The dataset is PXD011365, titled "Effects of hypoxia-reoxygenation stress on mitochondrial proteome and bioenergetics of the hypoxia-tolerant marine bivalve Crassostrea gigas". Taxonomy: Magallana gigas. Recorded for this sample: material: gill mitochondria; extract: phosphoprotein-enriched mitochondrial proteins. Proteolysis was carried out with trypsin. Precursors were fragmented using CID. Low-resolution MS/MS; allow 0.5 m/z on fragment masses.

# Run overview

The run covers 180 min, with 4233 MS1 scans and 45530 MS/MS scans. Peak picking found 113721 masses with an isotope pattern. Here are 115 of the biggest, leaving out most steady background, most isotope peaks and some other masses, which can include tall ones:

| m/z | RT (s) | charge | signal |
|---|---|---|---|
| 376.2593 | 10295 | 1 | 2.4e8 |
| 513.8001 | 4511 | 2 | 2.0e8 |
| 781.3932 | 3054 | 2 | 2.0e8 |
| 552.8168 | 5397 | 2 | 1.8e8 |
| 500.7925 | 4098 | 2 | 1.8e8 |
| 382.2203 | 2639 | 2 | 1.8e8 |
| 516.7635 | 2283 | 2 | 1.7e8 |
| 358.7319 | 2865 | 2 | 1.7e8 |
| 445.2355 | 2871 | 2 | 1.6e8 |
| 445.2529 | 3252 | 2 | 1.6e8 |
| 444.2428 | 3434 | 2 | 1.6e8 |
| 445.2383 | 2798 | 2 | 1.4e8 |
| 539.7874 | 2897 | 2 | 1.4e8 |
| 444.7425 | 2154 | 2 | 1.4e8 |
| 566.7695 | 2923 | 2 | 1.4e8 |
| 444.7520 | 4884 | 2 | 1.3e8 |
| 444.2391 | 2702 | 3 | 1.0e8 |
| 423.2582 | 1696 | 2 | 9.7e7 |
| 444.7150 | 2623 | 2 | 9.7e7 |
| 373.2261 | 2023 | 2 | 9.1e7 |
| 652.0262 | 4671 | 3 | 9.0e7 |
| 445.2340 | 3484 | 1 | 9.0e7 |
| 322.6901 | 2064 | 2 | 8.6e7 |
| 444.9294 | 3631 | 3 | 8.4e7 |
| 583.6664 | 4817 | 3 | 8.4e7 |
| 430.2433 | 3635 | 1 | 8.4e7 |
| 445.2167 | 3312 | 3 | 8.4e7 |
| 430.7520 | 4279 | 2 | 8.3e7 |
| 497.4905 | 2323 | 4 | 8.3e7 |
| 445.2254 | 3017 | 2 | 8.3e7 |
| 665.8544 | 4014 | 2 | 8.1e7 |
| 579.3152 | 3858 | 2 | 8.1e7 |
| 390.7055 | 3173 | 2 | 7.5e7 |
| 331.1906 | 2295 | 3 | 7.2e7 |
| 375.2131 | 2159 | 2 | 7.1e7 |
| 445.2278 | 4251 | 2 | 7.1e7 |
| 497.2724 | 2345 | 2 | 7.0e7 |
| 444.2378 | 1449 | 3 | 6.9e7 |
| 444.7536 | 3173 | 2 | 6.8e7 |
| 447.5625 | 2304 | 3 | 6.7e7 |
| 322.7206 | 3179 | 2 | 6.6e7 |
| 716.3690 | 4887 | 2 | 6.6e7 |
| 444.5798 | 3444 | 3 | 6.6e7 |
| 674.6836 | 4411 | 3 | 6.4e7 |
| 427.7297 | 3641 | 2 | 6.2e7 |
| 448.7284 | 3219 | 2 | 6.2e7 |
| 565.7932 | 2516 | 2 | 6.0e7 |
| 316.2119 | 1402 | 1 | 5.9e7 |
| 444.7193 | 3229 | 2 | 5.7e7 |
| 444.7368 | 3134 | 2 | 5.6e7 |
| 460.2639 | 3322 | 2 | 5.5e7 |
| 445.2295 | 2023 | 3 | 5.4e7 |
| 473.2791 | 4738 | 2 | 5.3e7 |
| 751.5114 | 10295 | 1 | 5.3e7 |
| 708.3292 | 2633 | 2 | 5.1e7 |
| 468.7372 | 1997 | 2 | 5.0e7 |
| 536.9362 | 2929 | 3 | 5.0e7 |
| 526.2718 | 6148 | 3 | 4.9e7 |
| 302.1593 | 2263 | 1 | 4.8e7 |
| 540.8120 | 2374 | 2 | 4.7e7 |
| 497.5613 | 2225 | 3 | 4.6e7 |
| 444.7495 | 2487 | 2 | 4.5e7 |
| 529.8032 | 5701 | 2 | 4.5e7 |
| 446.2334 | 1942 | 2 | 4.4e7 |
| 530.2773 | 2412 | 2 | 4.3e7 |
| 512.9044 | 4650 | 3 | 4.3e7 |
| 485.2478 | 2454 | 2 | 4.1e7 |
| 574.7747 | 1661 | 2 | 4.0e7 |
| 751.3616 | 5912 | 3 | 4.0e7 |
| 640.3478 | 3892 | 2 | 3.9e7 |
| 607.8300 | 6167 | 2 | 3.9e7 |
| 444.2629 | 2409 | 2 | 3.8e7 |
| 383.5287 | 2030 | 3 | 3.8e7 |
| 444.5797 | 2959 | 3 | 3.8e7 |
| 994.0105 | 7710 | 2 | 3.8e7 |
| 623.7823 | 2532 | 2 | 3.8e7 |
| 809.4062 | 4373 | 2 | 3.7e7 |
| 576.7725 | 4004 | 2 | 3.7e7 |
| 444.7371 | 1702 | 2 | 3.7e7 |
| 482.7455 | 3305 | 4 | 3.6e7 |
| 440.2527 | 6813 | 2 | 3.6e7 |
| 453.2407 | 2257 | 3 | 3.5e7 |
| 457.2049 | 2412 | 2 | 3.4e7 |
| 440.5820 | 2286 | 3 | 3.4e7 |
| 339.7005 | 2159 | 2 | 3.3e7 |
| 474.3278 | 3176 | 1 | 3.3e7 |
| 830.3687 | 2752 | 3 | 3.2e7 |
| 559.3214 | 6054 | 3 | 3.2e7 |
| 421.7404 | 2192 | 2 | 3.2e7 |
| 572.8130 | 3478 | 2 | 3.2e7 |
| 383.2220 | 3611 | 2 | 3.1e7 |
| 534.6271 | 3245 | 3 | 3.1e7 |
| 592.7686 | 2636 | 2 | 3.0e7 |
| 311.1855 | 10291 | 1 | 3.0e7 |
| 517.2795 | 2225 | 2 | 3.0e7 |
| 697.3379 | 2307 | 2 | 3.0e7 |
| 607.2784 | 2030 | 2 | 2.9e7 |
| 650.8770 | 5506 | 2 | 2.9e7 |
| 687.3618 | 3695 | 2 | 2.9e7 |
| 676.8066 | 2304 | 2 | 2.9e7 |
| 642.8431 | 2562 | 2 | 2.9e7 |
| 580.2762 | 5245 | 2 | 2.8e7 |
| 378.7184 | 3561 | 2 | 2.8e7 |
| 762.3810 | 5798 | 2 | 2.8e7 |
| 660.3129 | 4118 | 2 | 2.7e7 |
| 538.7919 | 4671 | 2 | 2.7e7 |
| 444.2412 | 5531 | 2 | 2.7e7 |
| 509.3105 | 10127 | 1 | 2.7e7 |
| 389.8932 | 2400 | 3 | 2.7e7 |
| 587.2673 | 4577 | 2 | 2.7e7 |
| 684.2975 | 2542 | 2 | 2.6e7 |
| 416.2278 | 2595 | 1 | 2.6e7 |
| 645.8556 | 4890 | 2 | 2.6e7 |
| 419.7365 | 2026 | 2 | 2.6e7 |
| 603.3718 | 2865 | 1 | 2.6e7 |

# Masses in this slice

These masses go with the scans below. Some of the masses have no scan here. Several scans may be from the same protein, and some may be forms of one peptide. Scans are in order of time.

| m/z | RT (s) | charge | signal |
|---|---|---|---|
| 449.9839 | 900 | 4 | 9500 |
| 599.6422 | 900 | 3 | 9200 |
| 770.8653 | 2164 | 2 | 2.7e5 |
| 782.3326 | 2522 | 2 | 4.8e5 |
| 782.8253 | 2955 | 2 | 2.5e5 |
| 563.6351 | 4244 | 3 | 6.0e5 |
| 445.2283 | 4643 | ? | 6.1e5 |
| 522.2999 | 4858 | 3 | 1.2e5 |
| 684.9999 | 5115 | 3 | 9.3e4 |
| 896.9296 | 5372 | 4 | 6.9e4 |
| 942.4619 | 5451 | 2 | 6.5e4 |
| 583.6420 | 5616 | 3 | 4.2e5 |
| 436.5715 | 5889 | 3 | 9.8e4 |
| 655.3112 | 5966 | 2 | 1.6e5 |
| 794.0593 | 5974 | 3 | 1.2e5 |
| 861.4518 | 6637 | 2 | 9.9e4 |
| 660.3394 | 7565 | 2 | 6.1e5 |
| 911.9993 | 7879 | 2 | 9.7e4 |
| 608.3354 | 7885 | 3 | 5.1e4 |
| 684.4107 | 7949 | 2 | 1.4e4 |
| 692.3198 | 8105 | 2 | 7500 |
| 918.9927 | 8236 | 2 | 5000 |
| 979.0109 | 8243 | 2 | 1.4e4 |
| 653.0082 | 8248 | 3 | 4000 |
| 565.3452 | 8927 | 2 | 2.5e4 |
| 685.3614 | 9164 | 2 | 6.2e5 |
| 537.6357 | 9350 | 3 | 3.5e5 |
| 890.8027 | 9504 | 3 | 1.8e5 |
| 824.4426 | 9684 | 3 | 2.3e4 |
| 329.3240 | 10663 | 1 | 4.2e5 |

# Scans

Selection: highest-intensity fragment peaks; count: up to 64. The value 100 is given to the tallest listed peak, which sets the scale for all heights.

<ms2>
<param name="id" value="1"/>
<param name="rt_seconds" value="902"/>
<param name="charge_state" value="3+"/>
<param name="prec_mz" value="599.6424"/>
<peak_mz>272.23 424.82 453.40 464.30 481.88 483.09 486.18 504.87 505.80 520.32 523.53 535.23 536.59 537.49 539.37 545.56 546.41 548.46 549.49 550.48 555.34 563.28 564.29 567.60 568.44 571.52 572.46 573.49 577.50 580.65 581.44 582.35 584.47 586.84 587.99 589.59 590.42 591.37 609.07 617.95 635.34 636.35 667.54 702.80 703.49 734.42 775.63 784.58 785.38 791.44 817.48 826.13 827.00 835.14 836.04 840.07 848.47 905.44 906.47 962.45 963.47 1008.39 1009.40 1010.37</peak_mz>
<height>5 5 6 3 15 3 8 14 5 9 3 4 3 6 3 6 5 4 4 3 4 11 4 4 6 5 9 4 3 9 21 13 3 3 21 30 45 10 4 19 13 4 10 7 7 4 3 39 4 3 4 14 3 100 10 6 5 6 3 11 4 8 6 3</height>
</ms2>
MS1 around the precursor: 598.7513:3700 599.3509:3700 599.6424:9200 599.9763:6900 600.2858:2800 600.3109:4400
Peak identities: 520.32 [y5]; 635.34 [y6]; 734.42 [y7]; 791.44 [y8]; 848.47 [y9]; 424.82 [y9 2+]; 905.44 [y10]; 453.40 [y10 2+]; 962.45 [y11]; 481.88 [y11 2+]; 589.59 [y13 2+]; 617.95 [y14 2+]; 667.54 [y15 2+]; 702.80 [y16 2+]; 784.58 [y17 2+]; 835.14 [y18 2+]; 464.30 [b4]; 563.28 [b5]; 826.13 [b18 2+ or y18-H2O 2+]; 564.29 [b5 iso1]; 636.35 [y6 iso1]; 906.47 [y10 iso1]; 963.47 [y11 iso1]
Plausible peptides:
#1 KTYAVGSQGGGGVDTSGKK (confidence 99%)

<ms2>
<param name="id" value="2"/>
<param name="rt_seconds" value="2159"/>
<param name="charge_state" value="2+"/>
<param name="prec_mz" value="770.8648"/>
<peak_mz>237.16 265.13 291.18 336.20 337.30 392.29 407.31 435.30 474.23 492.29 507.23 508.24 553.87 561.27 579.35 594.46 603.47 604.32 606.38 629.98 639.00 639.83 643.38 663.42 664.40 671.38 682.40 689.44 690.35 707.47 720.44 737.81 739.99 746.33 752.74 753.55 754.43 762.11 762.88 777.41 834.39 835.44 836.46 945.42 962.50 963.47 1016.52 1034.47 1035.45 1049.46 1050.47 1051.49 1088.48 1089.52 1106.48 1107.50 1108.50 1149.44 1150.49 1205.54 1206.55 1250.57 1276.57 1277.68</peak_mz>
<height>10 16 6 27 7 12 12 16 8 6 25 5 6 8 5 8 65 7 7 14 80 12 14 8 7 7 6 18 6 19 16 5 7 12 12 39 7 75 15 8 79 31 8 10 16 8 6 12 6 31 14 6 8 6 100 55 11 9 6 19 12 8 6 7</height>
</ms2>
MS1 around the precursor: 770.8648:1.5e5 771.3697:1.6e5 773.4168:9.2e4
Peak identities: 291.18 [y3]; 392.29 [y4]; 507.23 [y5]; 606.38 [y6]; 663.42 [y7]; 777.41 [y9]; 834.39 [y10]; 962.50 [y11]; 1049.46 [y12]; 1106.48 [y13]; 553.87 [y13 2+]; 1205.54 [y14]; 603.47 [y14 2+]; 1276.57 [y15]; 639.00 [y15 2+]; 265.13 [b2]; 336.20 [b3]; 435.30 [b4]; 492.29 [b5]; 579.35 [b6]; 707.47 [b7]; 1034.47 [b12]; 1149.44 [b13]; 1250.57 [b14]; 945.42 [y11-NH3]; 1088.48 [y13-H2O]; 594.46 [y14-H2O 2+]; 629.98 [y15-H2O 2+]; 474.23 [b5-H2O]; 561.27 [b6-H2O]; 689.44 [b7-H2O]; 746.33 [b8-H2O]; 1016.52 [b12-H2O]; 237.16 [a2]; 407.31 [a4]; 720.44 [y8 or y16 2+]; 762.11 [prec-H2O 2+]; 508.24 [y5 iso1]; 835.44 [y10 iso1]; 963.47 [y11 iso1]; 1035.45 [b12 iso1]; 1050.47 [y12 iso1]; 1107.50 [y13 iso1]; 1150.49 [b13 iso1]; 1206.55 [y14 iso1]
Plausible peptides:
#1 TYAVGSQGGGGVDTSGK (confidence 99%)

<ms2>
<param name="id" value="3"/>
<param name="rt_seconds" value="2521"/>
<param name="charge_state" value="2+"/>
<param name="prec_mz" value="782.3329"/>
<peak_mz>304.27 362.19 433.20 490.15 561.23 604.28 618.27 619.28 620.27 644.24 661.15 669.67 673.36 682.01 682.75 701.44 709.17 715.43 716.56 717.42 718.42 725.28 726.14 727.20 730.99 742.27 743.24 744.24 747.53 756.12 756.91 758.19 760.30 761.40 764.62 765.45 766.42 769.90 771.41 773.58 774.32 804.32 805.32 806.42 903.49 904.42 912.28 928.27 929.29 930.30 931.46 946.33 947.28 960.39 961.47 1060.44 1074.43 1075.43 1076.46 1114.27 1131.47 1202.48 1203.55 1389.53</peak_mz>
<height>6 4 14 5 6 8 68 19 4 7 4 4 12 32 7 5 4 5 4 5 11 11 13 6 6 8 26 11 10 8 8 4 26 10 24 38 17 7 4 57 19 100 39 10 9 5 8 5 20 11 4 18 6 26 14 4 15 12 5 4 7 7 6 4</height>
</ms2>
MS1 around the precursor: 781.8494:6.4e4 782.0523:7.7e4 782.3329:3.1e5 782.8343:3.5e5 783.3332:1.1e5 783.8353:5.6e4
Peak identities: 304.27 [y2]; 433.20 [y3]; 561.23 [y4]; 618.27 [y5]; 804.32 [y6]; 903.49 [y7]; 960.39 [y8]; 1074.43 [y9]; 1202.48 [y10]; 682.01 [y11 2+]; 725.28 [y12 2+]; 362.19 [b3]; 490.15 [b4]; 604.28 [b5]; 661.15 [b6]; 760.30 [b7]; 946.33 [b8]; 1131.47 [b10]; 1389.53 [b12]; 644.24 [b6-NH3]; 742.27 [b7-H2O]; 743.24 [b7-NH3]; 928.27 [b8-H2O]; 929.29 [b8-NH3]; 773.58 [prec-H2O 2+]; 774.32 [prec-NH3 2+]; 619.28 [y5 iso1]; 744.24 [b7-NH3 iso1]; 761.40 [b7 iso1]; 805.32 [y6 iso1]; 904.42 [y7 iso1]; 930.30 [b8-NH3 iso1]; 947.28 [b8 iso1]; 961.47 [y8 iso1]; 1075.43 [y9 iso1]; 1203.55 [y10 iso1]
Plausible peptides:
#1 NSC(cam)QNGVWGQEER (confidence 99%)

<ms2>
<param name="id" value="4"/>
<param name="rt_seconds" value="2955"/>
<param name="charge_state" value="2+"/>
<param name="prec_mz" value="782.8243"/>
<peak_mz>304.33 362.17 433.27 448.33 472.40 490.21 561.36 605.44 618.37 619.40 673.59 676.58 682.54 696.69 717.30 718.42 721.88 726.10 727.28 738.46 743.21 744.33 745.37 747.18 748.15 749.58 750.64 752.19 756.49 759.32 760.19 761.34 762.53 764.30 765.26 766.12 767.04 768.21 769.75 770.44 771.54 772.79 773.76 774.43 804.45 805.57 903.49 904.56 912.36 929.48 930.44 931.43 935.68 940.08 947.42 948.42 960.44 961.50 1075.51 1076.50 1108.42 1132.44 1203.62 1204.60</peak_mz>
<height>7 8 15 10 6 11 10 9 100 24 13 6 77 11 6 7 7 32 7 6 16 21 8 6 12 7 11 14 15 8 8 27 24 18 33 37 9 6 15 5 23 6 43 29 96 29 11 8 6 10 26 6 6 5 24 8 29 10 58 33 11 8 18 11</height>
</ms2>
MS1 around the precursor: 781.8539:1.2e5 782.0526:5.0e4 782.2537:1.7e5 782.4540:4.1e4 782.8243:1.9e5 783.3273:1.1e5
Compared with scan 3, this peptide measures about 0.98 Da heavier. Shared peaks include that scan's b4, y2, y3, y4, y5, y6, y7 and y8.
Peak identities: 304.33 [y2]; 433.27 [y3]; 561.36 [y4]; 618.37 [y5]; 804.45 [y6]; 903.49 [y7]; 960.44 [y8]; 1075.51 [y9]; 1203.62 [y10]; 682.54 [y11 2+]; 726.10 [y12 2+]; 362.17 [b3]; 490.21 [b4]; 761.34 [b7]; 947.42 [b8]; 1132.44 [b10]; 744.33 [b7-NH3]; 929.48 [b8-H2O]; 930.44 [b8-NH3]; 773.76 [prec-H2O 2+]; 619.40 [y5 iso1]; 745.37 [b7-NH3 iso1]; 805.57 [y6 iso1]; 904.56 [y7 iso1]; 931.43 [b8-NH3 iso1]; 948.42 [b8 iso1]; 961.50 [y8 iso1]; 1076.50 [y9 iso1]; 1204.60 [y10 iso1]
Plausible peptides:
#1 NSC(cam)QN(deam)GVWGQEER (confidence 99%)

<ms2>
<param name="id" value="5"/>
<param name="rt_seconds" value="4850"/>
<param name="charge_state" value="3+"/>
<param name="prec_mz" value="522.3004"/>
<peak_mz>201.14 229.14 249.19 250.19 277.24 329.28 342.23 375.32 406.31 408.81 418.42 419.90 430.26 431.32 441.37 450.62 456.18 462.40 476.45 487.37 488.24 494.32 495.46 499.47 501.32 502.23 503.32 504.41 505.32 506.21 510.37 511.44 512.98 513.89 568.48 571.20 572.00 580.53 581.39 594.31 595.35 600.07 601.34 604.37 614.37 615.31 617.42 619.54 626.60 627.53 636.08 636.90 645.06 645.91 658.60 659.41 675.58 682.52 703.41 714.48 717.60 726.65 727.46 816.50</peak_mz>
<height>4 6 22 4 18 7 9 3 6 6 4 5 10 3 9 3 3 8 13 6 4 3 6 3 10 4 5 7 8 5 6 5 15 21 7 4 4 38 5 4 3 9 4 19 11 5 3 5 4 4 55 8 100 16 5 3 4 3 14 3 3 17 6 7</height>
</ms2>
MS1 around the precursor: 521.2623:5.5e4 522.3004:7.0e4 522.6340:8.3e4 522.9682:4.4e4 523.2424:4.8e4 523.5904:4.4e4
Peak identities: 329.28 [y3]; 430.26 [y4]; 501.32 [y5]; 614.37 [y6]; 580.53 [y11 2+]; 645.06 [y12 2+]; 726.65 [y13 2+]; 277.24 [b2]; 406.31 [b3]; 503.32 [b4]; 476.45 [b8 2+]; 636.08 [y12-H2O 2+]; 249.19 [a2]; 431.32 [y4 iso1]; 502.23 [y5 iso1]; 615.31 [y6 iso1]
Plausible peptides:
#1 LYEPVHVIIATPGR (confidence 99%)

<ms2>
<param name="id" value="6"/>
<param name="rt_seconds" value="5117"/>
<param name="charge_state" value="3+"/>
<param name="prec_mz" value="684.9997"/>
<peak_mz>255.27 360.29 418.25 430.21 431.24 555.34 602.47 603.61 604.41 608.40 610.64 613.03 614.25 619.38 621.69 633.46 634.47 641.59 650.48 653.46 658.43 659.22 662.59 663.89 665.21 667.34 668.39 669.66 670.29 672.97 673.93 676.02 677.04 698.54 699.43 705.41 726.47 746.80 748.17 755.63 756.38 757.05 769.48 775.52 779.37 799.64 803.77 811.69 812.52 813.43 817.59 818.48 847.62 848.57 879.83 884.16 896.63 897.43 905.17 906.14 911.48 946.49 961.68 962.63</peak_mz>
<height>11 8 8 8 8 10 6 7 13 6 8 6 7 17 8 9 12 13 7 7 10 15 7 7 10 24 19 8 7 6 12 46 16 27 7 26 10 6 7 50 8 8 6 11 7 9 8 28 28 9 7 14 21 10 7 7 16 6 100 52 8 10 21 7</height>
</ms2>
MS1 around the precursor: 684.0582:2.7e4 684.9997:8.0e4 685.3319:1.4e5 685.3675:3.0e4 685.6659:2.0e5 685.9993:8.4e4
Peak identities: 896.63 [y7]; 634.47 [y10 2+]; 698.54 [y12 2+]; 755.63 [y13 2+]; 847.62 [y15 2+]; 905.17 [y16 2+]; 961.68 [y17 2+]; 360.29 [b3]; 431.24 [b4]; 658.43 [b6]; 650.48 [y5-H2O]; 779.37 [y6-H2O]; 769.48 [b8-NH3]; 897.43 [y7 iso1]
Plausible peptides:
#1 MLDALNGAD(me)NKVEC(cam)AYVR (confidence 70%)
#2 MLDALNGADNK(me)VEC(cam)AYVR (confidence 15%)
Too few site-determining ions to place the modification firmly.

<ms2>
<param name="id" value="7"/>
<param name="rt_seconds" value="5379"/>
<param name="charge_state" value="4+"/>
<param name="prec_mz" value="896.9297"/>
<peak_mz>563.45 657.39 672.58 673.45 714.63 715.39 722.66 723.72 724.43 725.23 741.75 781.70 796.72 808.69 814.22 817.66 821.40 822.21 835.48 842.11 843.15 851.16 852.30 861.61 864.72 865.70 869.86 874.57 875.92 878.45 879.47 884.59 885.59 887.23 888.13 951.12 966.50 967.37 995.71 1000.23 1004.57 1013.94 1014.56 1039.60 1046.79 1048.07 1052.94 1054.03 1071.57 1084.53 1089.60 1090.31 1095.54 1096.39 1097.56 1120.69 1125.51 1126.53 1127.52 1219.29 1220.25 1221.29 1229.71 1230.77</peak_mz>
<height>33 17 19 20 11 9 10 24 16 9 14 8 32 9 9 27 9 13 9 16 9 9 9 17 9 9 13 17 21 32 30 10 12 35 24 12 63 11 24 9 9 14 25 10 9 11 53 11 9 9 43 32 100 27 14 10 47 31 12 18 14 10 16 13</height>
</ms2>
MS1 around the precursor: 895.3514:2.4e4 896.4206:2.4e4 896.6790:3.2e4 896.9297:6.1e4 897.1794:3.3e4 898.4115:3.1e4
Peak identities: 657.39 [y5]; 1125.51 [y10]; 563.45 [y10 2+]; 966.50 [y27 3+]; 1052.94 [y30 3+]; 1095.54 [y31 3+]; 951.12 [b18 2+]; 1120.69 [b21 2+]; 1229.71 [b23 2+]; 1126.53 [y10 iso1]
Plausible peptides:
#1 WIQDGSPSNSGTSVKLENPNQFAPQGADPHEFK at M+2 (confidence 85%)

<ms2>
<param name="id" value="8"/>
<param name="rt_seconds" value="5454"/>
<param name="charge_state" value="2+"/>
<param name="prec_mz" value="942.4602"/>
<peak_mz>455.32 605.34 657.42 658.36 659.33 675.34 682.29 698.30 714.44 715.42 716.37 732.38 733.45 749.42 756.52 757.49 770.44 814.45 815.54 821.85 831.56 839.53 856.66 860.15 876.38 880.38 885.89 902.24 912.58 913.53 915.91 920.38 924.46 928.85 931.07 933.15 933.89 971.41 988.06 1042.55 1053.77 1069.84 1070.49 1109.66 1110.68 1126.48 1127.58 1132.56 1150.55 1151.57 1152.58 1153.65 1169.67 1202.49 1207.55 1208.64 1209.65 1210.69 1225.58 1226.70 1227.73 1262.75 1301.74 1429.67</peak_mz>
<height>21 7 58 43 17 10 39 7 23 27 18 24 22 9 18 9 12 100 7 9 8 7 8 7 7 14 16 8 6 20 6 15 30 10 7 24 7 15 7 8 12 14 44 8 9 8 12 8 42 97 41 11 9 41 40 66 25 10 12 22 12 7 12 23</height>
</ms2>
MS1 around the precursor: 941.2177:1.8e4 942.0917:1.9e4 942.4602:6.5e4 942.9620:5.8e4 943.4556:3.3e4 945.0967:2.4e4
Peak identities: 814.45 [y7]; 913.53 [y8]; 1042.55 [y9]; 1202.49 [y10]; 1301.74 [y11]; 1429.67 [y12]; 715.42 [y12 2+]; 821.85 [y14 2+]; 885.89 [y15 2+]; 455.32 [b4]; 682.29 [b6]; 971.41 [b8]; 1070.49 [b9]; 1150.55 [b10-NH3]; 815.54 [y7 iso1]
Plausible peptides:
#1 (ac)-AQNVQVC(cam)EVPQEVVDK (confidence 99%)

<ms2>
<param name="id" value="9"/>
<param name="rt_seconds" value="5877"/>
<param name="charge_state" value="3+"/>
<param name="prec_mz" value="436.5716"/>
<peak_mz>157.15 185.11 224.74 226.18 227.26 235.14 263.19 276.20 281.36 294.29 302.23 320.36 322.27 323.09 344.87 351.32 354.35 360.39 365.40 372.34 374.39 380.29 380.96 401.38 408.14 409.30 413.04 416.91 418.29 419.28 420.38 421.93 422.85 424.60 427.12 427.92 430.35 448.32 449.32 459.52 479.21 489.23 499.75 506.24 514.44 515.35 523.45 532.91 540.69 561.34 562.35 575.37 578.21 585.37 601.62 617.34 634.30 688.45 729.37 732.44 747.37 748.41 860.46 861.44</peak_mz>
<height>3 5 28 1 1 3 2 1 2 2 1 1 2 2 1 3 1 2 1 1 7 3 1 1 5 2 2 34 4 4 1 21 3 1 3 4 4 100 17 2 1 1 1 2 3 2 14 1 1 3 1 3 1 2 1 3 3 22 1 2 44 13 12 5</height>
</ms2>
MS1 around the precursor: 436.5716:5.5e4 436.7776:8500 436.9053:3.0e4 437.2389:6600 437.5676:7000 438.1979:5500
Peak identities: 351.32 [y3]; 448.32 [y4]; 224.74 [y4 2+]; 561.34 [y5]; 523.45 [y9 2+]; 634.30 [b5]; 747.37 [b6]; 374.39 [b6 2+]; 860.46 [b7]; 514.44 [y9-H2O 2+]; 617.34 [b5-NH3]; 421.93 [b7-H2O 2+]; 235.14 [a2]; 449.32 [y4 iso1]; 562.35 [y5 iso1]; 748.41 [b6 iso1]; 861.44 [b7 iso1]
Plausible peptides:
#1 DFQDKLIPGFK (confidence 99%)

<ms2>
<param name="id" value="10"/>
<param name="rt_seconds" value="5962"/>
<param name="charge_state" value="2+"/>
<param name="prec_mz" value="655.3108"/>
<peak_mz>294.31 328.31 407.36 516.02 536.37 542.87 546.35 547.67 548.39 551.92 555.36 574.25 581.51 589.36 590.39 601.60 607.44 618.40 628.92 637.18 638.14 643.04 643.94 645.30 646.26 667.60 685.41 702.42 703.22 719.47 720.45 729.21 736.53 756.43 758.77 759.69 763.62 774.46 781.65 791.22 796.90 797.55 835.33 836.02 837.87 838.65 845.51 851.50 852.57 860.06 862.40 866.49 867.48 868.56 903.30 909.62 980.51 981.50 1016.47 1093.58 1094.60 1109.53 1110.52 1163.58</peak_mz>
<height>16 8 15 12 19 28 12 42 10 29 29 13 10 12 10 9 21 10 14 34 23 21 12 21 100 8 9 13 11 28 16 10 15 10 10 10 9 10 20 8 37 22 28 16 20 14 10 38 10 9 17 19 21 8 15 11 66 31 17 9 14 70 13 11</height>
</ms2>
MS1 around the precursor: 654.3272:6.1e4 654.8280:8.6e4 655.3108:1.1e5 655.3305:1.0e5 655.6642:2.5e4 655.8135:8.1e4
Peak identities: 294.31 [y2]; 407.36 [y3]; 536.37 [y4]; 607.44 [y5]; 736.53 [y6]; 851.50 [y7]; 980.51 [y8]; 1109.53 [y9]; 555.36 [y9 2+]; 574.25 [b5]; 774.46 [b7]; 1016.47 [b9]; 1163.58 [b10]; 589.36 [y5-H2O]; 685.41 [b6-H2O]; 756.43 [b7-H2O]; 646.26 [prec-H2O 2+]; 852.57 [y7 iso1]; 981.50 [y8 iso1]; 1110.52 [y9 iso1]
Plausible peptides:
#1 SLEEDEAEIFK (confidence 99%)

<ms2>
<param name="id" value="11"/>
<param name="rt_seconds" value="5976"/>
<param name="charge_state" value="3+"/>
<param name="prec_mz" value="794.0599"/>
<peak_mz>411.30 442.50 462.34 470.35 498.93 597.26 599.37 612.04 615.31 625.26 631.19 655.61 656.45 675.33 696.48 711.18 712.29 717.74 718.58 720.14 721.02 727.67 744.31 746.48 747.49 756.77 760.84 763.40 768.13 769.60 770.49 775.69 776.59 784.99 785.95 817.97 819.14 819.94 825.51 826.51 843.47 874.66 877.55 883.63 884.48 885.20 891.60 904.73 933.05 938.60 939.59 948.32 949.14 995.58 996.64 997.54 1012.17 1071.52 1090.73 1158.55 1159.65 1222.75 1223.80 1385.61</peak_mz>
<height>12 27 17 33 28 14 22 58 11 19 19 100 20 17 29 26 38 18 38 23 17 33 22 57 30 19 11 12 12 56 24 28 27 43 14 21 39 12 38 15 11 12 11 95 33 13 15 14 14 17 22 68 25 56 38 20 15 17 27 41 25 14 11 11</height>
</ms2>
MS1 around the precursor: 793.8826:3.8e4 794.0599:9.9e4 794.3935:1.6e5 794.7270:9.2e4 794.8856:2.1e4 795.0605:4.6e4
Peak identities: 470.35 [y4]; 599.37 [y5]; 746.48 [y6]; 442.50 [y7 2+]; 996.64 [y8]; 498.93 [y8 2+]; 1222.75 [y10]; 612.04 [y10 2+]; 655.61 [y11 2+]; 720.14 [y12 2+]; 769.60 [y13 2+]; 819.14 [y14 2+]; 948.32 [y16 2+]; 1012.17 [y17 2+]; 675.33 [y17 3+]; 756.77 [y19 3+]; 615.31 [b5]; 744.31 [b6]; 843.47 [b7]; 1071.52 [b9]; 1158.55 [b10]; 817.97 [b14 2+]; 891.60 [b15 2+]; 874.66 [y15-H2O 2+]; 597.26 [b5-H2O]; 995.58 [b17-H2O 2+]; 883.63 [y15 2+ or y7]; 747.49 [y6 iso1]; 997.54 [y8 iso1]; 1159.65 [b10 iso1]; 1223.80 [y10 iso1]
Plausible peptides:
#1 (ac)-ADEKEEVVESPEIHFEPVVR (confidence 99%)

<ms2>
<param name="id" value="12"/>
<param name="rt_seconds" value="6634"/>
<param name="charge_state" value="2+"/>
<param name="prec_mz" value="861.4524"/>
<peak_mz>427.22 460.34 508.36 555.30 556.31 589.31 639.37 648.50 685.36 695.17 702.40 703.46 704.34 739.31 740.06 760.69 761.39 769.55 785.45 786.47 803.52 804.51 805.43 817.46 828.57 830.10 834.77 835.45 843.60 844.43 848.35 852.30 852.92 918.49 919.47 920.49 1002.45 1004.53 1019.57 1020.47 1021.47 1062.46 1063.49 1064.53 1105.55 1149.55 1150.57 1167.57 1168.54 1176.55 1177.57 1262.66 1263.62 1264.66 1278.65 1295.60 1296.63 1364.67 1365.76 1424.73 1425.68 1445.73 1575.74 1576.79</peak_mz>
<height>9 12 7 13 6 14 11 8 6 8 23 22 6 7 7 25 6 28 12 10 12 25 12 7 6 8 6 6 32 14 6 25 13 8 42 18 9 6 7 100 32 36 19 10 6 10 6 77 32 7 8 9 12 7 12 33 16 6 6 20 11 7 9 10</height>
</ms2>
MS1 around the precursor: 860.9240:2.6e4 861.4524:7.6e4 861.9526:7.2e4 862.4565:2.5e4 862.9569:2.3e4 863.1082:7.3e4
Peak identities: 460.34 [y4]; 589.31 [y5]; 804.51 [y7]; 919.47 [y8]; 1020.47 [y9]; 1167.57 [y10]; 1295.60 [y11]; 648.50 [y11 2+]; 1424.73 [y12]; 769.55 [y13 2+]; 427.22 [b4]; 555.30 [b5]; 702.40 [b6]; 803.52 [b7]; 918.49 [b8]; 1019.57 [b9]; 1262.66 [b11]; 1575.74 [b14]; 1149.55 [y10-H2O]; 1278.65 [y11-NH3]; 639.37 [y11-H2O 2+]; 785.45 [b7-H2O]; 1002.45 [b9-NH3]; 1445.73 [b13-NH3]; 1105.55 [a10]; 852.30 [prec-H2O 2+]; 556.31 [b5 iso1]; 805.43 [y7 iso1]; 920.49 [y8 iso1]; 1021.47 [y9 iso1]; 1168.54 [y10 iso1]; 1296.63 [y11 iso1]; 1425.68 [y12 iso1]; 1576.79 [b14 iso1]
Plausible peptides:
#1 IAIEQFTDTNESLLK (confidence 99%)

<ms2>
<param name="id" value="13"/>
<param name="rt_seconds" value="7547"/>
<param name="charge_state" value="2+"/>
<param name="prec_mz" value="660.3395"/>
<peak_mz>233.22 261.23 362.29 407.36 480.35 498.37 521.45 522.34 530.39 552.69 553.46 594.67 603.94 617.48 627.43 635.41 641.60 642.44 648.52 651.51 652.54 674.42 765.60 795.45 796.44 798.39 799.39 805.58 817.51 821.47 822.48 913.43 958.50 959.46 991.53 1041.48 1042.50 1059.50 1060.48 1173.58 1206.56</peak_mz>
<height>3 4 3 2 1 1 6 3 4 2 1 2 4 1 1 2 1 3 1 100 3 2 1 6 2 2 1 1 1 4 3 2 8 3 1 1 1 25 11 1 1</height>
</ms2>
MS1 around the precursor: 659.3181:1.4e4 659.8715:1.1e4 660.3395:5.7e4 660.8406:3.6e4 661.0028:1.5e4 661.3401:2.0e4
Peak identities: 407.36 [y3]; 522.34 [y4]; 635.41 [y5]; 795.45 [y6]; 958.50 [y7]; 1059.50 [y8]; 530.39 [y8 2+]; 603.94 [y9 2+]; 261.23 [b2]; 362.29 [b3]; 798.39 [b6]; 913.43 [b7]; 1173.58 [b9]; 521.45 [y8-H2O 2+]; 233.22 [a2]; 651.51 [prec-H2O 2+]; 796.44 [y6 iso1]; 799.39 [b6 iso1]; 959.46 [y7 iso1]
Plausible peptides:
#1 IFTYC(cam)IN(deam)FLK (confidence 98%)

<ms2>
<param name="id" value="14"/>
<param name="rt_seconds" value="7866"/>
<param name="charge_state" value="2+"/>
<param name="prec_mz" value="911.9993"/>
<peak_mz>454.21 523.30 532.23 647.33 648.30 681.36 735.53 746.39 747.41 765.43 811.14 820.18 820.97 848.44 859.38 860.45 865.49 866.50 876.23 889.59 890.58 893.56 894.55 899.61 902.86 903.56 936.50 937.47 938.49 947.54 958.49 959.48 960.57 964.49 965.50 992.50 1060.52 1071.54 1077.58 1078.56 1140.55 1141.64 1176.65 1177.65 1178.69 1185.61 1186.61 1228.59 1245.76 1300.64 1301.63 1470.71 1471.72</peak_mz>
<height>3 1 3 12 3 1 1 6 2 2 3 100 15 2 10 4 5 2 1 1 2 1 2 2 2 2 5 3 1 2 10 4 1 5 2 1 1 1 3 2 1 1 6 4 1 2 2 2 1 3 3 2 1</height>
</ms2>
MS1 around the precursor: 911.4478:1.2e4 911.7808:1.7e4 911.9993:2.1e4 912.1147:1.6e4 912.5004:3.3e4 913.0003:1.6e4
Peak identities: 532.23 [y4]; 647.33 [y5]; 746.39 [y6]; 859.38 [y7]; 958.49 [y8]; 1185.61 [y10]; 1300.64 [y11]; 1470.71 [y13]; 820.18 [y15 2+]; 865.49 [b9]; 964.49 [b10]; 1077.58 [b11]; 1176.65 [b12]; 848.44 [b9-NH3]; 936.50 [a10]; 648.30 [y5 iso1]; 747.41 [y6 iso1]; 860.45 [y7 iso1]; 866.50 [b9 iso1]; 959.48 [y8 iso1]; 965.50 [b10 iso1]; 1078.56 [b11 iso1]; 1177.65 [b12 iso1]; 1186.61 [y10 iso1]; 1301.63 [y11 iso1]; 1471.72 [y13 iso1]
Plausible peptides:
#1 ALPAGLDNIVLVDEEVR (confidence 99%)

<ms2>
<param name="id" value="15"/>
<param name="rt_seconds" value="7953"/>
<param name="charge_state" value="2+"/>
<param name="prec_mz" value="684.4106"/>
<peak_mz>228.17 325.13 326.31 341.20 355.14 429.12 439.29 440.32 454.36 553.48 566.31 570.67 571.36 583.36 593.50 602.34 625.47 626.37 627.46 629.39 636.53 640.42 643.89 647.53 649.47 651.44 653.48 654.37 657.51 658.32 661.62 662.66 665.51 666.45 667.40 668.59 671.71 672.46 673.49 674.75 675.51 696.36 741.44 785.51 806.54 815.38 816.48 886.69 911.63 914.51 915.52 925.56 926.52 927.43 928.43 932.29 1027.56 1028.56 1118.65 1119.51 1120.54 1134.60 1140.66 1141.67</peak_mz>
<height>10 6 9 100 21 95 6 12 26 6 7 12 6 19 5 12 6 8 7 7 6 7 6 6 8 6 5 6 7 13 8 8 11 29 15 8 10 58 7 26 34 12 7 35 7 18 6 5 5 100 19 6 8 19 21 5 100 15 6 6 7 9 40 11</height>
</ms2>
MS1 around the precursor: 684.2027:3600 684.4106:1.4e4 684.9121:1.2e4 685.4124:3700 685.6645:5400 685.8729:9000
Peak identities: 672.46 [y6]; 785.51 [y7]; 914.51 [y8]; 1027.56 [y9]; 1140.66 [y10]; 228.17 [b2]; 341.20 [b3]; 454.36 [b4]; 583.36 [b5]; 696.36 [b6]; 1134.60 [b10]; 654.37 [y6-H2O]; 566.31 [b5-NH3]; 675.51 [prec-H2O 2+]; 673.49 [y6 iso1]; 915.52 [y8 iso1]; 1028.56 [y9 iso1]; 1141.67 [y10 iso1]
Plausible peptides:
#1 NLLIELPVELSK (confidence 99%)

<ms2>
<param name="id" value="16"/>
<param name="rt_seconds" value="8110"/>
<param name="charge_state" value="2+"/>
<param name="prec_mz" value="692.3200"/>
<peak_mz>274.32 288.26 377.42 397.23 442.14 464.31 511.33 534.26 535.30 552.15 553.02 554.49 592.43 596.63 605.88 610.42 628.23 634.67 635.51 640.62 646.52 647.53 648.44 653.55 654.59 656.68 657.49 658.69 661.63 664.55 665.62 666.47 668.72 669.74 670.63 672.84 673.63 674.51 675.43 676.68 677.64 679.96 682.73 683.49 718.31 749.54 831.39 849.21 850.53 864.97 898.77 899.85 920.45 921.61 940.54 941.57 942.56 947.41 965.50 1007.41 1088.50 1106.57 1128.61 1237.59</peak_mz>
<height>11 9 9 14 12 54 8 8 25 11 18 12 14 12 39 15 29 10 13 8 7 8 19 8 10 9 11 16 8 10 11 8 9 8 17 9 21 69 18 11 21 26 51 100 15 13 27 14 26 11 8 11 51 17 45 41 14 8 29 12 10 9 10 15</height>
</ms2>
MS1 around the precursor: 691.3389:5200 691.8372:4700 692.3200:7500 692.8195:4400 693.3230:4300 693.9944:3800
Peak identities: 377.42 [y3]; 464.31 [y4]; 535.30 [y5]; 648.44 [y6]; 749.54 [y7]; 850.53 [y8]; 965.50 [y9]; 605.88 [y11 2+]; 288.26 [b2]; 534.26 [b4]; 920.45 [b8]; 1007.41 [b9]; 1106.57 [b10]; 1237.59 [b11]; 947.41 [y9-H2O]; 718.31 [b6-H2O]; 831.39 [b7-H2O]; 1088.50 [b10-H2O]; 683.49 [prec-H2O 2+]; 921.61 [b8 iso1]
Plausible peptides:
#1 (ac)-MNMDTTLASVMK (confidence 99%)

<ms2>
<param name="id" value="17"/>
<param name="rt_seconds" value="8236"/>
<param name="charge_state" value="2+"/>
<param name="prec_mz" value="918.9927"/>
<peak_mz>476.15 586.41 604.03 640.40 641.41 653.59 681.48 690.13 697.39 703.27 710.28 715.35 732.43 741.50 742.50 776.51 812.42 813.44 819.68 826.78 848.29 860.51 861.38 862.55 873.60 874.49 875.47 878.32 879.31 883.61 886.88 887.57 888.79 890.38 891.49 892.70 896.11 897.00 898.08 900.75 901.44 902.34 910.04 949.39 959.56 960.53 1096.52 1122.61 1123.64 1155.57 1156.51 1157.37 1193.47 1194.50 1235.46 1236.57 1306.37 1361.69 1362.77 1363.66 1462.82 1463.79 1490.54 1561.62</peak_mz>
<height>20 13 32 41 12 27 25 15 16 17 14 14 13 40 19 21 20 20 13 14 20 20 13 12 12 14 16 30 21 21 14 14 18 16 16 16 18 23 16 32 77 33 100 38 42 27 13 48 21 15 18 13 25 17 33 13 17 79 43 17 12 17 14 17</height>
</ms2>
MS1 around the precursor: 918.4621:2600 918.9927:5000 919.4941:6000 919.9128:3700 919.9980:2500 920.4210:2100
Peak identities: 640.40 [y6]; 741.50 [y7]; 812.42 [y8]; 959.56 [y9]; 1122.61 [y10]; 1361.69 [y13]; 681.48 [y13 2+]; 1462.82 [y14]; 476.15 [b4]; 715.35 [b7]; 878.32 [b8]; 1096.52 [b10]; 910.04 [prec-H2O 2+]; 641.41 [y6 iso1]; 742.50 [y7 iso1]; 879.31 [b8 iso1]; 960.53 [y9 iso1]; 1123.64 [y10 iso1]; 1362.77 [y13 iso1]
Plausible peptides:
#1 (cam)-STETPAAYFATPLLLGK (confidence 50%)

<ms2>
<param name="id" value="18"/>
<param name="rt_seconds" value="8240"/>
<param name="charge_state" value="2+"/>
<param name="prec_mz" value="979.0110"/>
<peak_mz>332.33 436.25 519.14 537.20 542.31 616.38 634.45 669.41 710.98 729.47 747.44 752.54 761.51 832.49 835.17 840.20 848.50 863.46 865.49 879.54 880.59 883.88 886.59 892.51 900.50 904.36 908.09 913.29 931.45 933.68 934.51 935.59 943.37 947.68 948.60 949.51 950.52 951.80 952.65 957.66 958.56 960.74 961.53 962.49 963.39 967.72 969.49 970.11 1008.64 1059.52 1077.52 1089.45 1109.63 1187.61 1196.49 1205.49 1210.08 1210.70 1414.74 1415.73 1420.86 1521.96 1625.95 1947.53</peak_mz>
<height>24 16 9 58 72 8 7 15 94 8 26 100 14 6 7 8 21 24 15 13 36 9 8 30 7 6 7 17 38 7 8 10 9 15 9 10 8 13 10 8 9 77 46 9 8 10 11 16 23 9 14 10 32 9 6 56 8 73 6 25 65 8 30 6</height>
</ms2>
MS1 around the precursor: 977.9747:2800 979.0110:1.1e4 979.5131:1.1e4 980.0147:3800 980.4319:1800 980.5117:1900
Peak identities: 332.33 [y3]; 542.31 [y5]; 752.54 [y7]; 880.59 [y8]; 1008.64 [y9]; 1109.63 [y10]; 1210.70 [y11]; 1420.86 [y13]; 710.98 [y13 2+]; 1521.96 [y14]; 761.51 [y14 2+]; 835.17 [y15 2+]; 892.51 [y16 2+]; 436.25 [b3]; 537.20 [b4]; 634.45 [b5]; 747.44 [b6]; 848.50 [b7]; 949.51 [b8]; 1077.52 [b9]; 1205.49 [b10]; 1415.73 [b12]; 1625.95 [b14]; 863.46 [y8-NH3]; 519.14 [b4-H2O]; 616.38 [b5-H2O]; 729.47 [b6-H2O]; 931.45 [b8-H2O]; 1059.52 [b9-H2O]; 1187.61 [b10-H2O]; 970.11 [prec-H2O 2+]
Plausible peptides:
#1 (ac)-MDFTPITTQQPLPIGQK (confidence 99%)

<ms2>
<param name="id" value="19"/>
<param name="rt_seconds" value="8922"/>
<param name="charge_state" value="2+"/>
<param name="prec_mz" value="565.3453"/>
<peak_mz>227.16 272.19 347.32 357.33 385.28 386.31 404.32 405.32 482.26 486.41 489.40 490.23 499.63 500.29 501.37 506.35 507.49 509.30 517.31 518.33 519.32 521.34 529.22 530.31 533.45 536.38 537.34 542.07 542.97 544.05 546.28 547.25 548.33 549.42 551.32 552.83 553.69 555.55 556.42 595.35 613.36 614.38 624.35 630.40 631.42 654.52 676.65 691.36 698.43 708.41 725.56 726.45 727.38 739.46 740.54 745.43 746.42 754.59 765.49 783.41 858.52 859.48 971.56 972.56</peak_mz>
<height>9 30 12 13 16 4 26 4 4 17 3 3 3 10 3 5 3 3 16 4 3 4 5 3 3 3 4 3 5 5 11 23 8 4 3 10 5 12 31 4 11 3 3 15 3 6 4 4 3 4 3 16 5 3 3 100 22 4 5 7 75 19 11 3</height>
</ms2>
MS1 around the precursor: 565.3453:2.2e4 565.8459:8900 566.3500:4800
Peak identities: 347.32 [y3]; 404.32 [y4]; 517.31 [y5]; 630.40 [y6]; 745.43 [y7]; 858.52 [y8]; 971.56 [y9]; 486.41 [y9 2+]; 272.19 [b3]; 385.28 [b4]; 500.29 [b5]; 613.36 [b6]; 726.45 [b7]; 783.41 [b8]; 482.26 [b5-H2O]; 595.35 [b6-H2O]; 708.41 [b7-H2O]; 765.49 [b8-H2O]; 357.33 [a4]; 698.43 [a7]; 556.42 [prec-H2O 2+]; 405.32 [y4 iso1]; 501.37 [b5 iso1]; 518.33 [y5 iso1]; 614.38 [b6 iso1]; 631.42 [y6 iso1]; 746.42 [y7 iso1]; 859.48 [y8 iso1]; 972.56 [y9 iso1]
Plausible peptides:
#1 TGLIDLIGSLK (confidence 99%)

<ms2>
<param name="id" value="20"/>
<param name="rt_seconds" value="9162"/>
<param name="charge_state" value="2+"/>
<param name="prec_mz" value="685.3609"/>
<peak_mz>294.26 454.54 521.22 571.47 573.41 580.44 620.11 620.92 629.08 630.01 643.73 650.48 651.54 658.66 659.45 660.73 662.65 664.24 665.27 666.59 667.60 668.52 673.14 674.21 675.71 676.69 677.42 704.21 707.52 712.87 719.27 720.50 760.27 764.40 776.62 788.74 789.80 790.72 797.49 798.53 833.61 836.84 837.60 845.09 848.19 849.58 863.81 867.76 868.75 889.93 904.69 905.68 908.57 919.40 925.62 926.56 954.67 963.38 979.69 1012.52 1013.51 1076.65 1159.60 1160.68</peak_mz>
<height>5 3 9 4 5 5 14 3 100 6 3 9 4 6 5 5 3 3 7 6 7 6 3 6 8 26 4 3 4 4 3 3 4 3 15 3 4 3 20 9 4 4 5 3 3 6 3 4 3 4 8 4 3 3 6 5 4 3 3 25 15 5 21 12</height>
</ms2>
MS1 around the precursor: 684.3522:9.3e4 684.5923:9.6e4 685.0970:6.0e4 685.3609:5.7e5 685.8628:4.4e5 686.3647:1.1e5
Peak identities: 294.26 [y2]; 521.22 [y4]; 650.48 [y5]; 797.49 [y6]; 925.62 [y7]; 1012.52 [y8]; 1159.60 [y9]; 629.08 [y10 2+]; 573.41 [b5]; 849.58 [b7]; 963.38 [b8]; 1076.65 [b9]; 908.57 [y7-NH3]; 620.11 [y10-H2O 2+]; 676.69 [prec-H2O 2+]; 651.54 [y5 iso1]; 798.53 [y6 iso1]; 1013.51 [y8 iso1]; 1160.68 [y9 iso1]
Plausible peptides:
#1 LPFSQFENLFK (confidence 99%)

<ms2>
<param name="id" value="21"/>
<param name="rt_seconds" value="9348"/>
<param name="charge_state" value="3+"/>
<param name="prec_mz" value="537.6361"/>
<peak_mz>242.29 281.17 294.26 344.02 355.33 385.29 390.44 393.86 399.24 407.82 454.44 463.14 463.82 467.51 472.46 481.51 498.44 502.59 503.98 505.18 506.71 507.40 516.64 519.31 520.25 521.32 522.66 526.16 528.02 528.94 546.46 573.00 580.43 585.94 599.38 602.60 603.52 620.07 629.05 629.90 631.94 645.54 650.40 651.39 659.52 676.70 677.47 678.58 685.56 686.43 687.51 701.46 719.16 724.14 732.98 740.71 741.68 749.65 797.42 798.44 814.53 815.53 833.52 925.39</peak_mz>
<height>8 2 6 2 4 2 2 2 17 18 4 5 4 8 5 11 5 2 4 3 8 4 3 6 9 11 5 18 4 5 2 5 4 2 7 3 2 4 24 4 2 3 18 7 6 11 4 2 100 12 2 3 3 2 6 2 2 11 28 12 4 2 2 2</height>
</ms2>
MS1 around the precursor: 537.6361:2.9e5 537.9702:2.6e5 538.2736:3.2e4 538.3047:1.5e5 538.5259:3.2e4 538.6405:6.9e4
Against scan 20, the neutral mass is about 241.18 Da heavier. The peaks in common include that scan's y2, y4, y5, y6, y7 and y10 2+. Moved by the same mass: scan 20's b5 to 814.53 (b7 here).
Peak identities: 294.26 [y2]; 521.32 [y4]; 650.40 [y5]; 797.42 [y6]; 925.39 [y7]; 506.71 [y8 2+]; 580.43 [y9 2+]; 629.05 [y10 2+]; 685.56 [y11 2+]; 749.65 [y12 2+]; 242.29 [b2]; 355.33 [b3]; 599.38 [b5]; 814.53 [b7]; 407.82 [b7 2+]; 481.51 [b8 2+]; 659.52 [b11 2+]; 732.98 [b12 2+]; 651.39 [y5 iso1]; 798.44 [y6 iso1]; 815.53 [b7 iso1]
Plausible peptides:
#1 LKLPFSQFENLFK (confidence 99%)

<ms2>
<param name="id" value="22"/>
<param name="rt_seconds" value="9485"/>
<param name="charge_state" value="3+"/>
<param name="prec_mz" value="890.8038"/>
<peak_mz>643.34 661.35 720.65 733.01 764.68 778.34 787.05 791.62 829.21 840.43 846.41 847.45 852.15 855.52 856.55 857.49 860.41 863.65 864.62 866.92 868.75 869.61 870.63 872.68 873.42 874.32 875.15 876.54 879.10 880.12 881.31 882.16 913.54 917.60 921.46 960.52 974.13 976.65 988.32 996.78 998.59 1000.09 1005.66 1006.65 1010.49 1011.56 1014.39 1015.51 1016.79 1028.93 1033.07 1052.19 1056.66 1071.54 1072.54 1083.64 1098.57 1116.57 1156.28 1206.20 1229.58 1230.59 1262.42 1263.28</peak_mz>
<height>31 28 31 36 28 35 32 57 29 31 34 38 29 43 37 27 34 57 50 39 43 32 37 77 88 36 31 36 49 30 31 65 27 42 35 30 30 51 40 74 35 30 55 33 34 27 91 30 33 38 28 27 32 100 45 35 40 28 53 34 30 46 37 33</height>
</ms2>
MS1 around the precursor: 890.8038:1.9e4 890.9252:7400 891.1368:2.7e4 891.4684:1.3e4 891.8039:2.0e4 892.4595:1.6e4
Peak identities: 846.41 [y7]; 917.60 [y8]; 1014.39 [y9]; 1071.54 [y10]; 1005.66 [y21 2+]; 1156.28 [y24 2+]; 661.35 [b6]; 988.32 [b10]; 764.68 [b16 2+]; 1083.64 [b23 2+]; 1206.20 [b25 2+]; 829.21 [b18 2+ or y7-NH3]; 1015.51 [y9 iso1]; 1072.54 [y10 iso1]
Plausible peptides:
#1 DMISTIGGNVLAAIATAGPANQVNMLK (confidence 90%)

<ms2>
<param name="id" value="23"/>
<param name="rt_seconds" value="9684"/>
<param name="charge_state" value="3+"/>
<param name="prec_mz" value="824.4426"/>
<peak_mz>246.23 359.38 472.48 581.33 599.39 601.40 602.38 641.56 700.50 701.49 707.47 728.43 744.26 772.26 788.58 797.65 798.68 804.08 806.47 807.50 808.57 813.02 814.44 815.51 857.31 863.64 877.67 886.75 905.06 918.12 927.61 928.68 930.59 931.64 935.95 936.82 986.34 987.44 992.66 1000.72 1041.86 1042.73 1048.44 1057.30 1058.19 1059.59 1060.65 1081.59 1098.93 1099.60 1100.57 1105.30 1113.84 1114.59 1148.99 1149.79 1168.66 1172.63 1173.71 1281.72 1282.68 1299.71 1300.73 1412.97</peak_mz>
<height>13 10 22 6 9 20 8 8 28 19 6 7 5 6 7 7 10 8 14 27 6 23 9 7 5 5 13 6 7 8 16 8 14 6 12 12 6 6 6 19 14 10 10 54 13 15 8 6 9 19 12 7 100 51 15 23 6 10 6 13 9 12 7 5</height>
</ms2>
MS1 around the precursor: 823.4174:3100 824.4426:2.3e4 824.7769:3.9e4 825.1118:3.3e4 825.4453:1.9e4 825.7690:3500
Peak identities: 246.23 [y2]; 359.38 [y3]; 472.48 [y4]; 601.40 [y5]; 700.50 [y6]; 930.59 [y8]; 1059.59 [y9]; 1172.63 [y10]; 599.39 [b6]; 728.43 [b7]; 1099.60 [b10]; 1299.71 [b12]; 886.75 [b16 2+]; 935.95 [b17 2+]; 1000.72 [b18 2+]; 1057.30 [b19 2+]; 1113.84 [b20 2+]; 863.64 [y15-H2O 2+]; 581.33 [b6-H2O]; 1081.59 [b10-H2O]; 1168.66 [b11-H2O]; 1281.72 [b12-H2O]; 641.56 [b12-H2O 2+]; 813.02 [b15-H2O 2+]; 877.67 [b16-H2O 2+]; 602.38 [y5 iso1]; 931.64 [y8 iso1]; 1060.65 [y9 iso1]; 1100.57 [b10 iso1]; 1173.71 [y10 iso1]; 1282.68 [b12-H2O iso1]; 1300.73 [b12 iso1]
Plausible peptides:
#1 GTVIDIEEEISILETEVEILAR (confidence 99%)

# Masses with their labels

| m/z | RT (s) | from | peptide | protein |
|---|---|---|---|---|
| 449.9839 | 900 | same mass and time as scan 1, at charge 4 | KTYAVGSQGGGGVDTSGKK | Class II aldolase/adducin N-terminal domain-containing protein (A0A8W8IMS4) |
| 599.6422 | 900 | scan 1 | KTYAVGSQGGGGVDTSGKK | Class II aldolase/adducin N-terminal domain-containing protein (A0A8W8IMS4) |
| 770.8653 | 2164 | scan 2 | TYAVGSQGGGGVDTSGK | Class II aldolase/adducin N-terminal domain-containing protein (A0A8W8IMS4) |
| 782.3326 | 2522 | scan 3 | NSC(cam)QNGVWGQEER | Galectin-4 (K1QS74) |
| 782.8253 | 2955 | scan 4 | NSC(cam)QN(deam)GVWGQEER | Galectin-4 (K1QS74) |
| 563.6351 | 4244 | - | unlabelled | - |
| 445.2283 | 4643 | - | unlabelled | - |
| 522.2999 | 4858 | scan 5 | LYEPVHVIIATPGR | RNA helicase (A0A8W8LI13) |
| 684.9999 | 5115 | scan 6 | MLDALNGAD(me)NKVEC(cam)AYVR (site uncertain) | a variant or close relative of Malate dehydrogenase, mitochondrial (A0A8W8K8K1) |
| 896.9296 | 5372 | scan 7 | WIQDGSPSNSGTSVKLENPNQFAPQGADPHEFK at M+2 | Class II aldolase/adducin N-terminal domain-containing protein (A0A8W8IMS4) |
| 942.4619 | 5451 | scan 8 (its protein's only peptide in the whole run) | (ac)-AQNVQVC(cam)EVPQEVVDK | ADF-H domain-containing protein (A0A8W8ICA0) (rests on one peptide) |
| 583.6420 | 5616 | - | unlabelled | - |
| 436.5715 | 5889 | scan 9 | DFQDKLIPGFK | Heat shock 70 kDa protein 12B (A0A8W8L1B7) |
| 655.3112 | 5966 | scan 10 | SLEEDEAEIFK | RanBD1 domain-containing protein (A0A8W8K9L9) |
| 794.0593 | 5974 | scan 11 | (ac)-ADEKEEVVESPEIHFEPVVR | RanBD1 domain-containing protein (A0A8W8K9L9) |
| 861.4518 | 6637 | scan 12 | IAIEQFTDTNESLLK | non-specific serine/threonine protein kinase (A0A8W8IFC9) |
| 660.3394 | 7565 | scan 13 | IFTYC(cam)IN(deam)FLK | Heat shock 70 kDa protein 12B (A0A8W8L1B7) |
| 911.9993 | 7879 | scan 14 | ALPAGLDNIVLVDEEVR | Class II aldolase/adducin N-terminal domain-containing protein (A0A8W8IMS4) |
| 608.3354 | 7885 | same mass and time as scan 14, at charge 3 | ALPAGLDNIVLVDEEVR | Class II aldolase/adducin N-terminal domain-containing protein (A0A8W8IMS4) |
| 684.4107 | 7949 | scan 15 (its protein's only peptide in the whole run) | NLLIELPVELSK | Calponin-homology (CH) domain-containing protein (A0A8W8INW0) (rests on one peptide) |
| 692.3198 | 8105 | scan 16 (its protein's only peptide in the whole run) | (ac)-MNMDTTLASVMK | VPS9 domain-containing protein (A0A8W8K028) (rests on one peptide) |
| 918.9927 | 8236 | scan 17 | (cam)-STETPAAYFATPLLLGK (only a guess) | Malate dehydrogenase, mitochondrial (A0A8W8K8K1), if the peptide is right |
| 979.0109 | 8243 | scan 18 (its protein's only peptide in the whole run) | (ac)-MDFTPITTQQPLPIGQK | N-acetyltransferase domain-containing protein (A0A8W8JDW3) (rests on one peptide) |
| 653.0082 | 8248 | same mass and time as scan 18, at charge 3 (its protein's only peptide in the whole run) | (ac)-MDFTPITTQQPLPIGQK | N-acetyltransferase domain-containing protein (A0A8W8JDW3) (rests on one peptide) |
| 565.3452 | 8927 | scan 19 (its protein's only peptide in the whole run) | TGLIDLIGSLK | Acyl-CoA synthetase family member 4 (K1PNS7) (rests on one peptide) |
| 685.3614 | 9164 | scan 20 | LPFSQFENLFK | Heat shock 70 kDa protein 12B (A0A8W8L1B7) |
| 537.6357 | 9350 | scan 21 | LKLPFSQFENLFK | a variant or close relative of Heat shock 70 kDa protein 12B (A0A8W8L1B7) |
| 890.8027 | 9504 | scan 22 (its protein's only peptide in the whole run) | DMISTIGGNVLAAIATAGPANQVNMLK | Major vault protein (A0A8W8JI03) (rests on one peptide) |
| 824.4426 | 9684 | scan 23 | GTVIDIEEEISILETEVEILAR | Heat shock 70 kDa protein 12B (A0A8W8L1B7) |
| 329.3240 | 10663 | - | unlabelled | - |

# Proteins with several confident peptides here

- Scans 1, 2, 7 and 14: 4 peptides of Class II aldolase/adducin N-terminal domain-containing protein (A0A8W8IMS4, Magallana gigas). These scans cover residues 308-324, 326-344 and 455-487 of its 830 residues.
- Scans 9, 13, 20, 21 and 23: 5 peptides of Heat shock 70 kDa protein 12B (A0A8W8L1B7, Magallana gigas) or of its close relatives.
- Scans 10 and 11: 2 peptides of RanBD1 domain-containing protein (A0A8W8K9L9, Magallana gigas). These scans cover residues 2-21 and 29-39 of its 229 residues.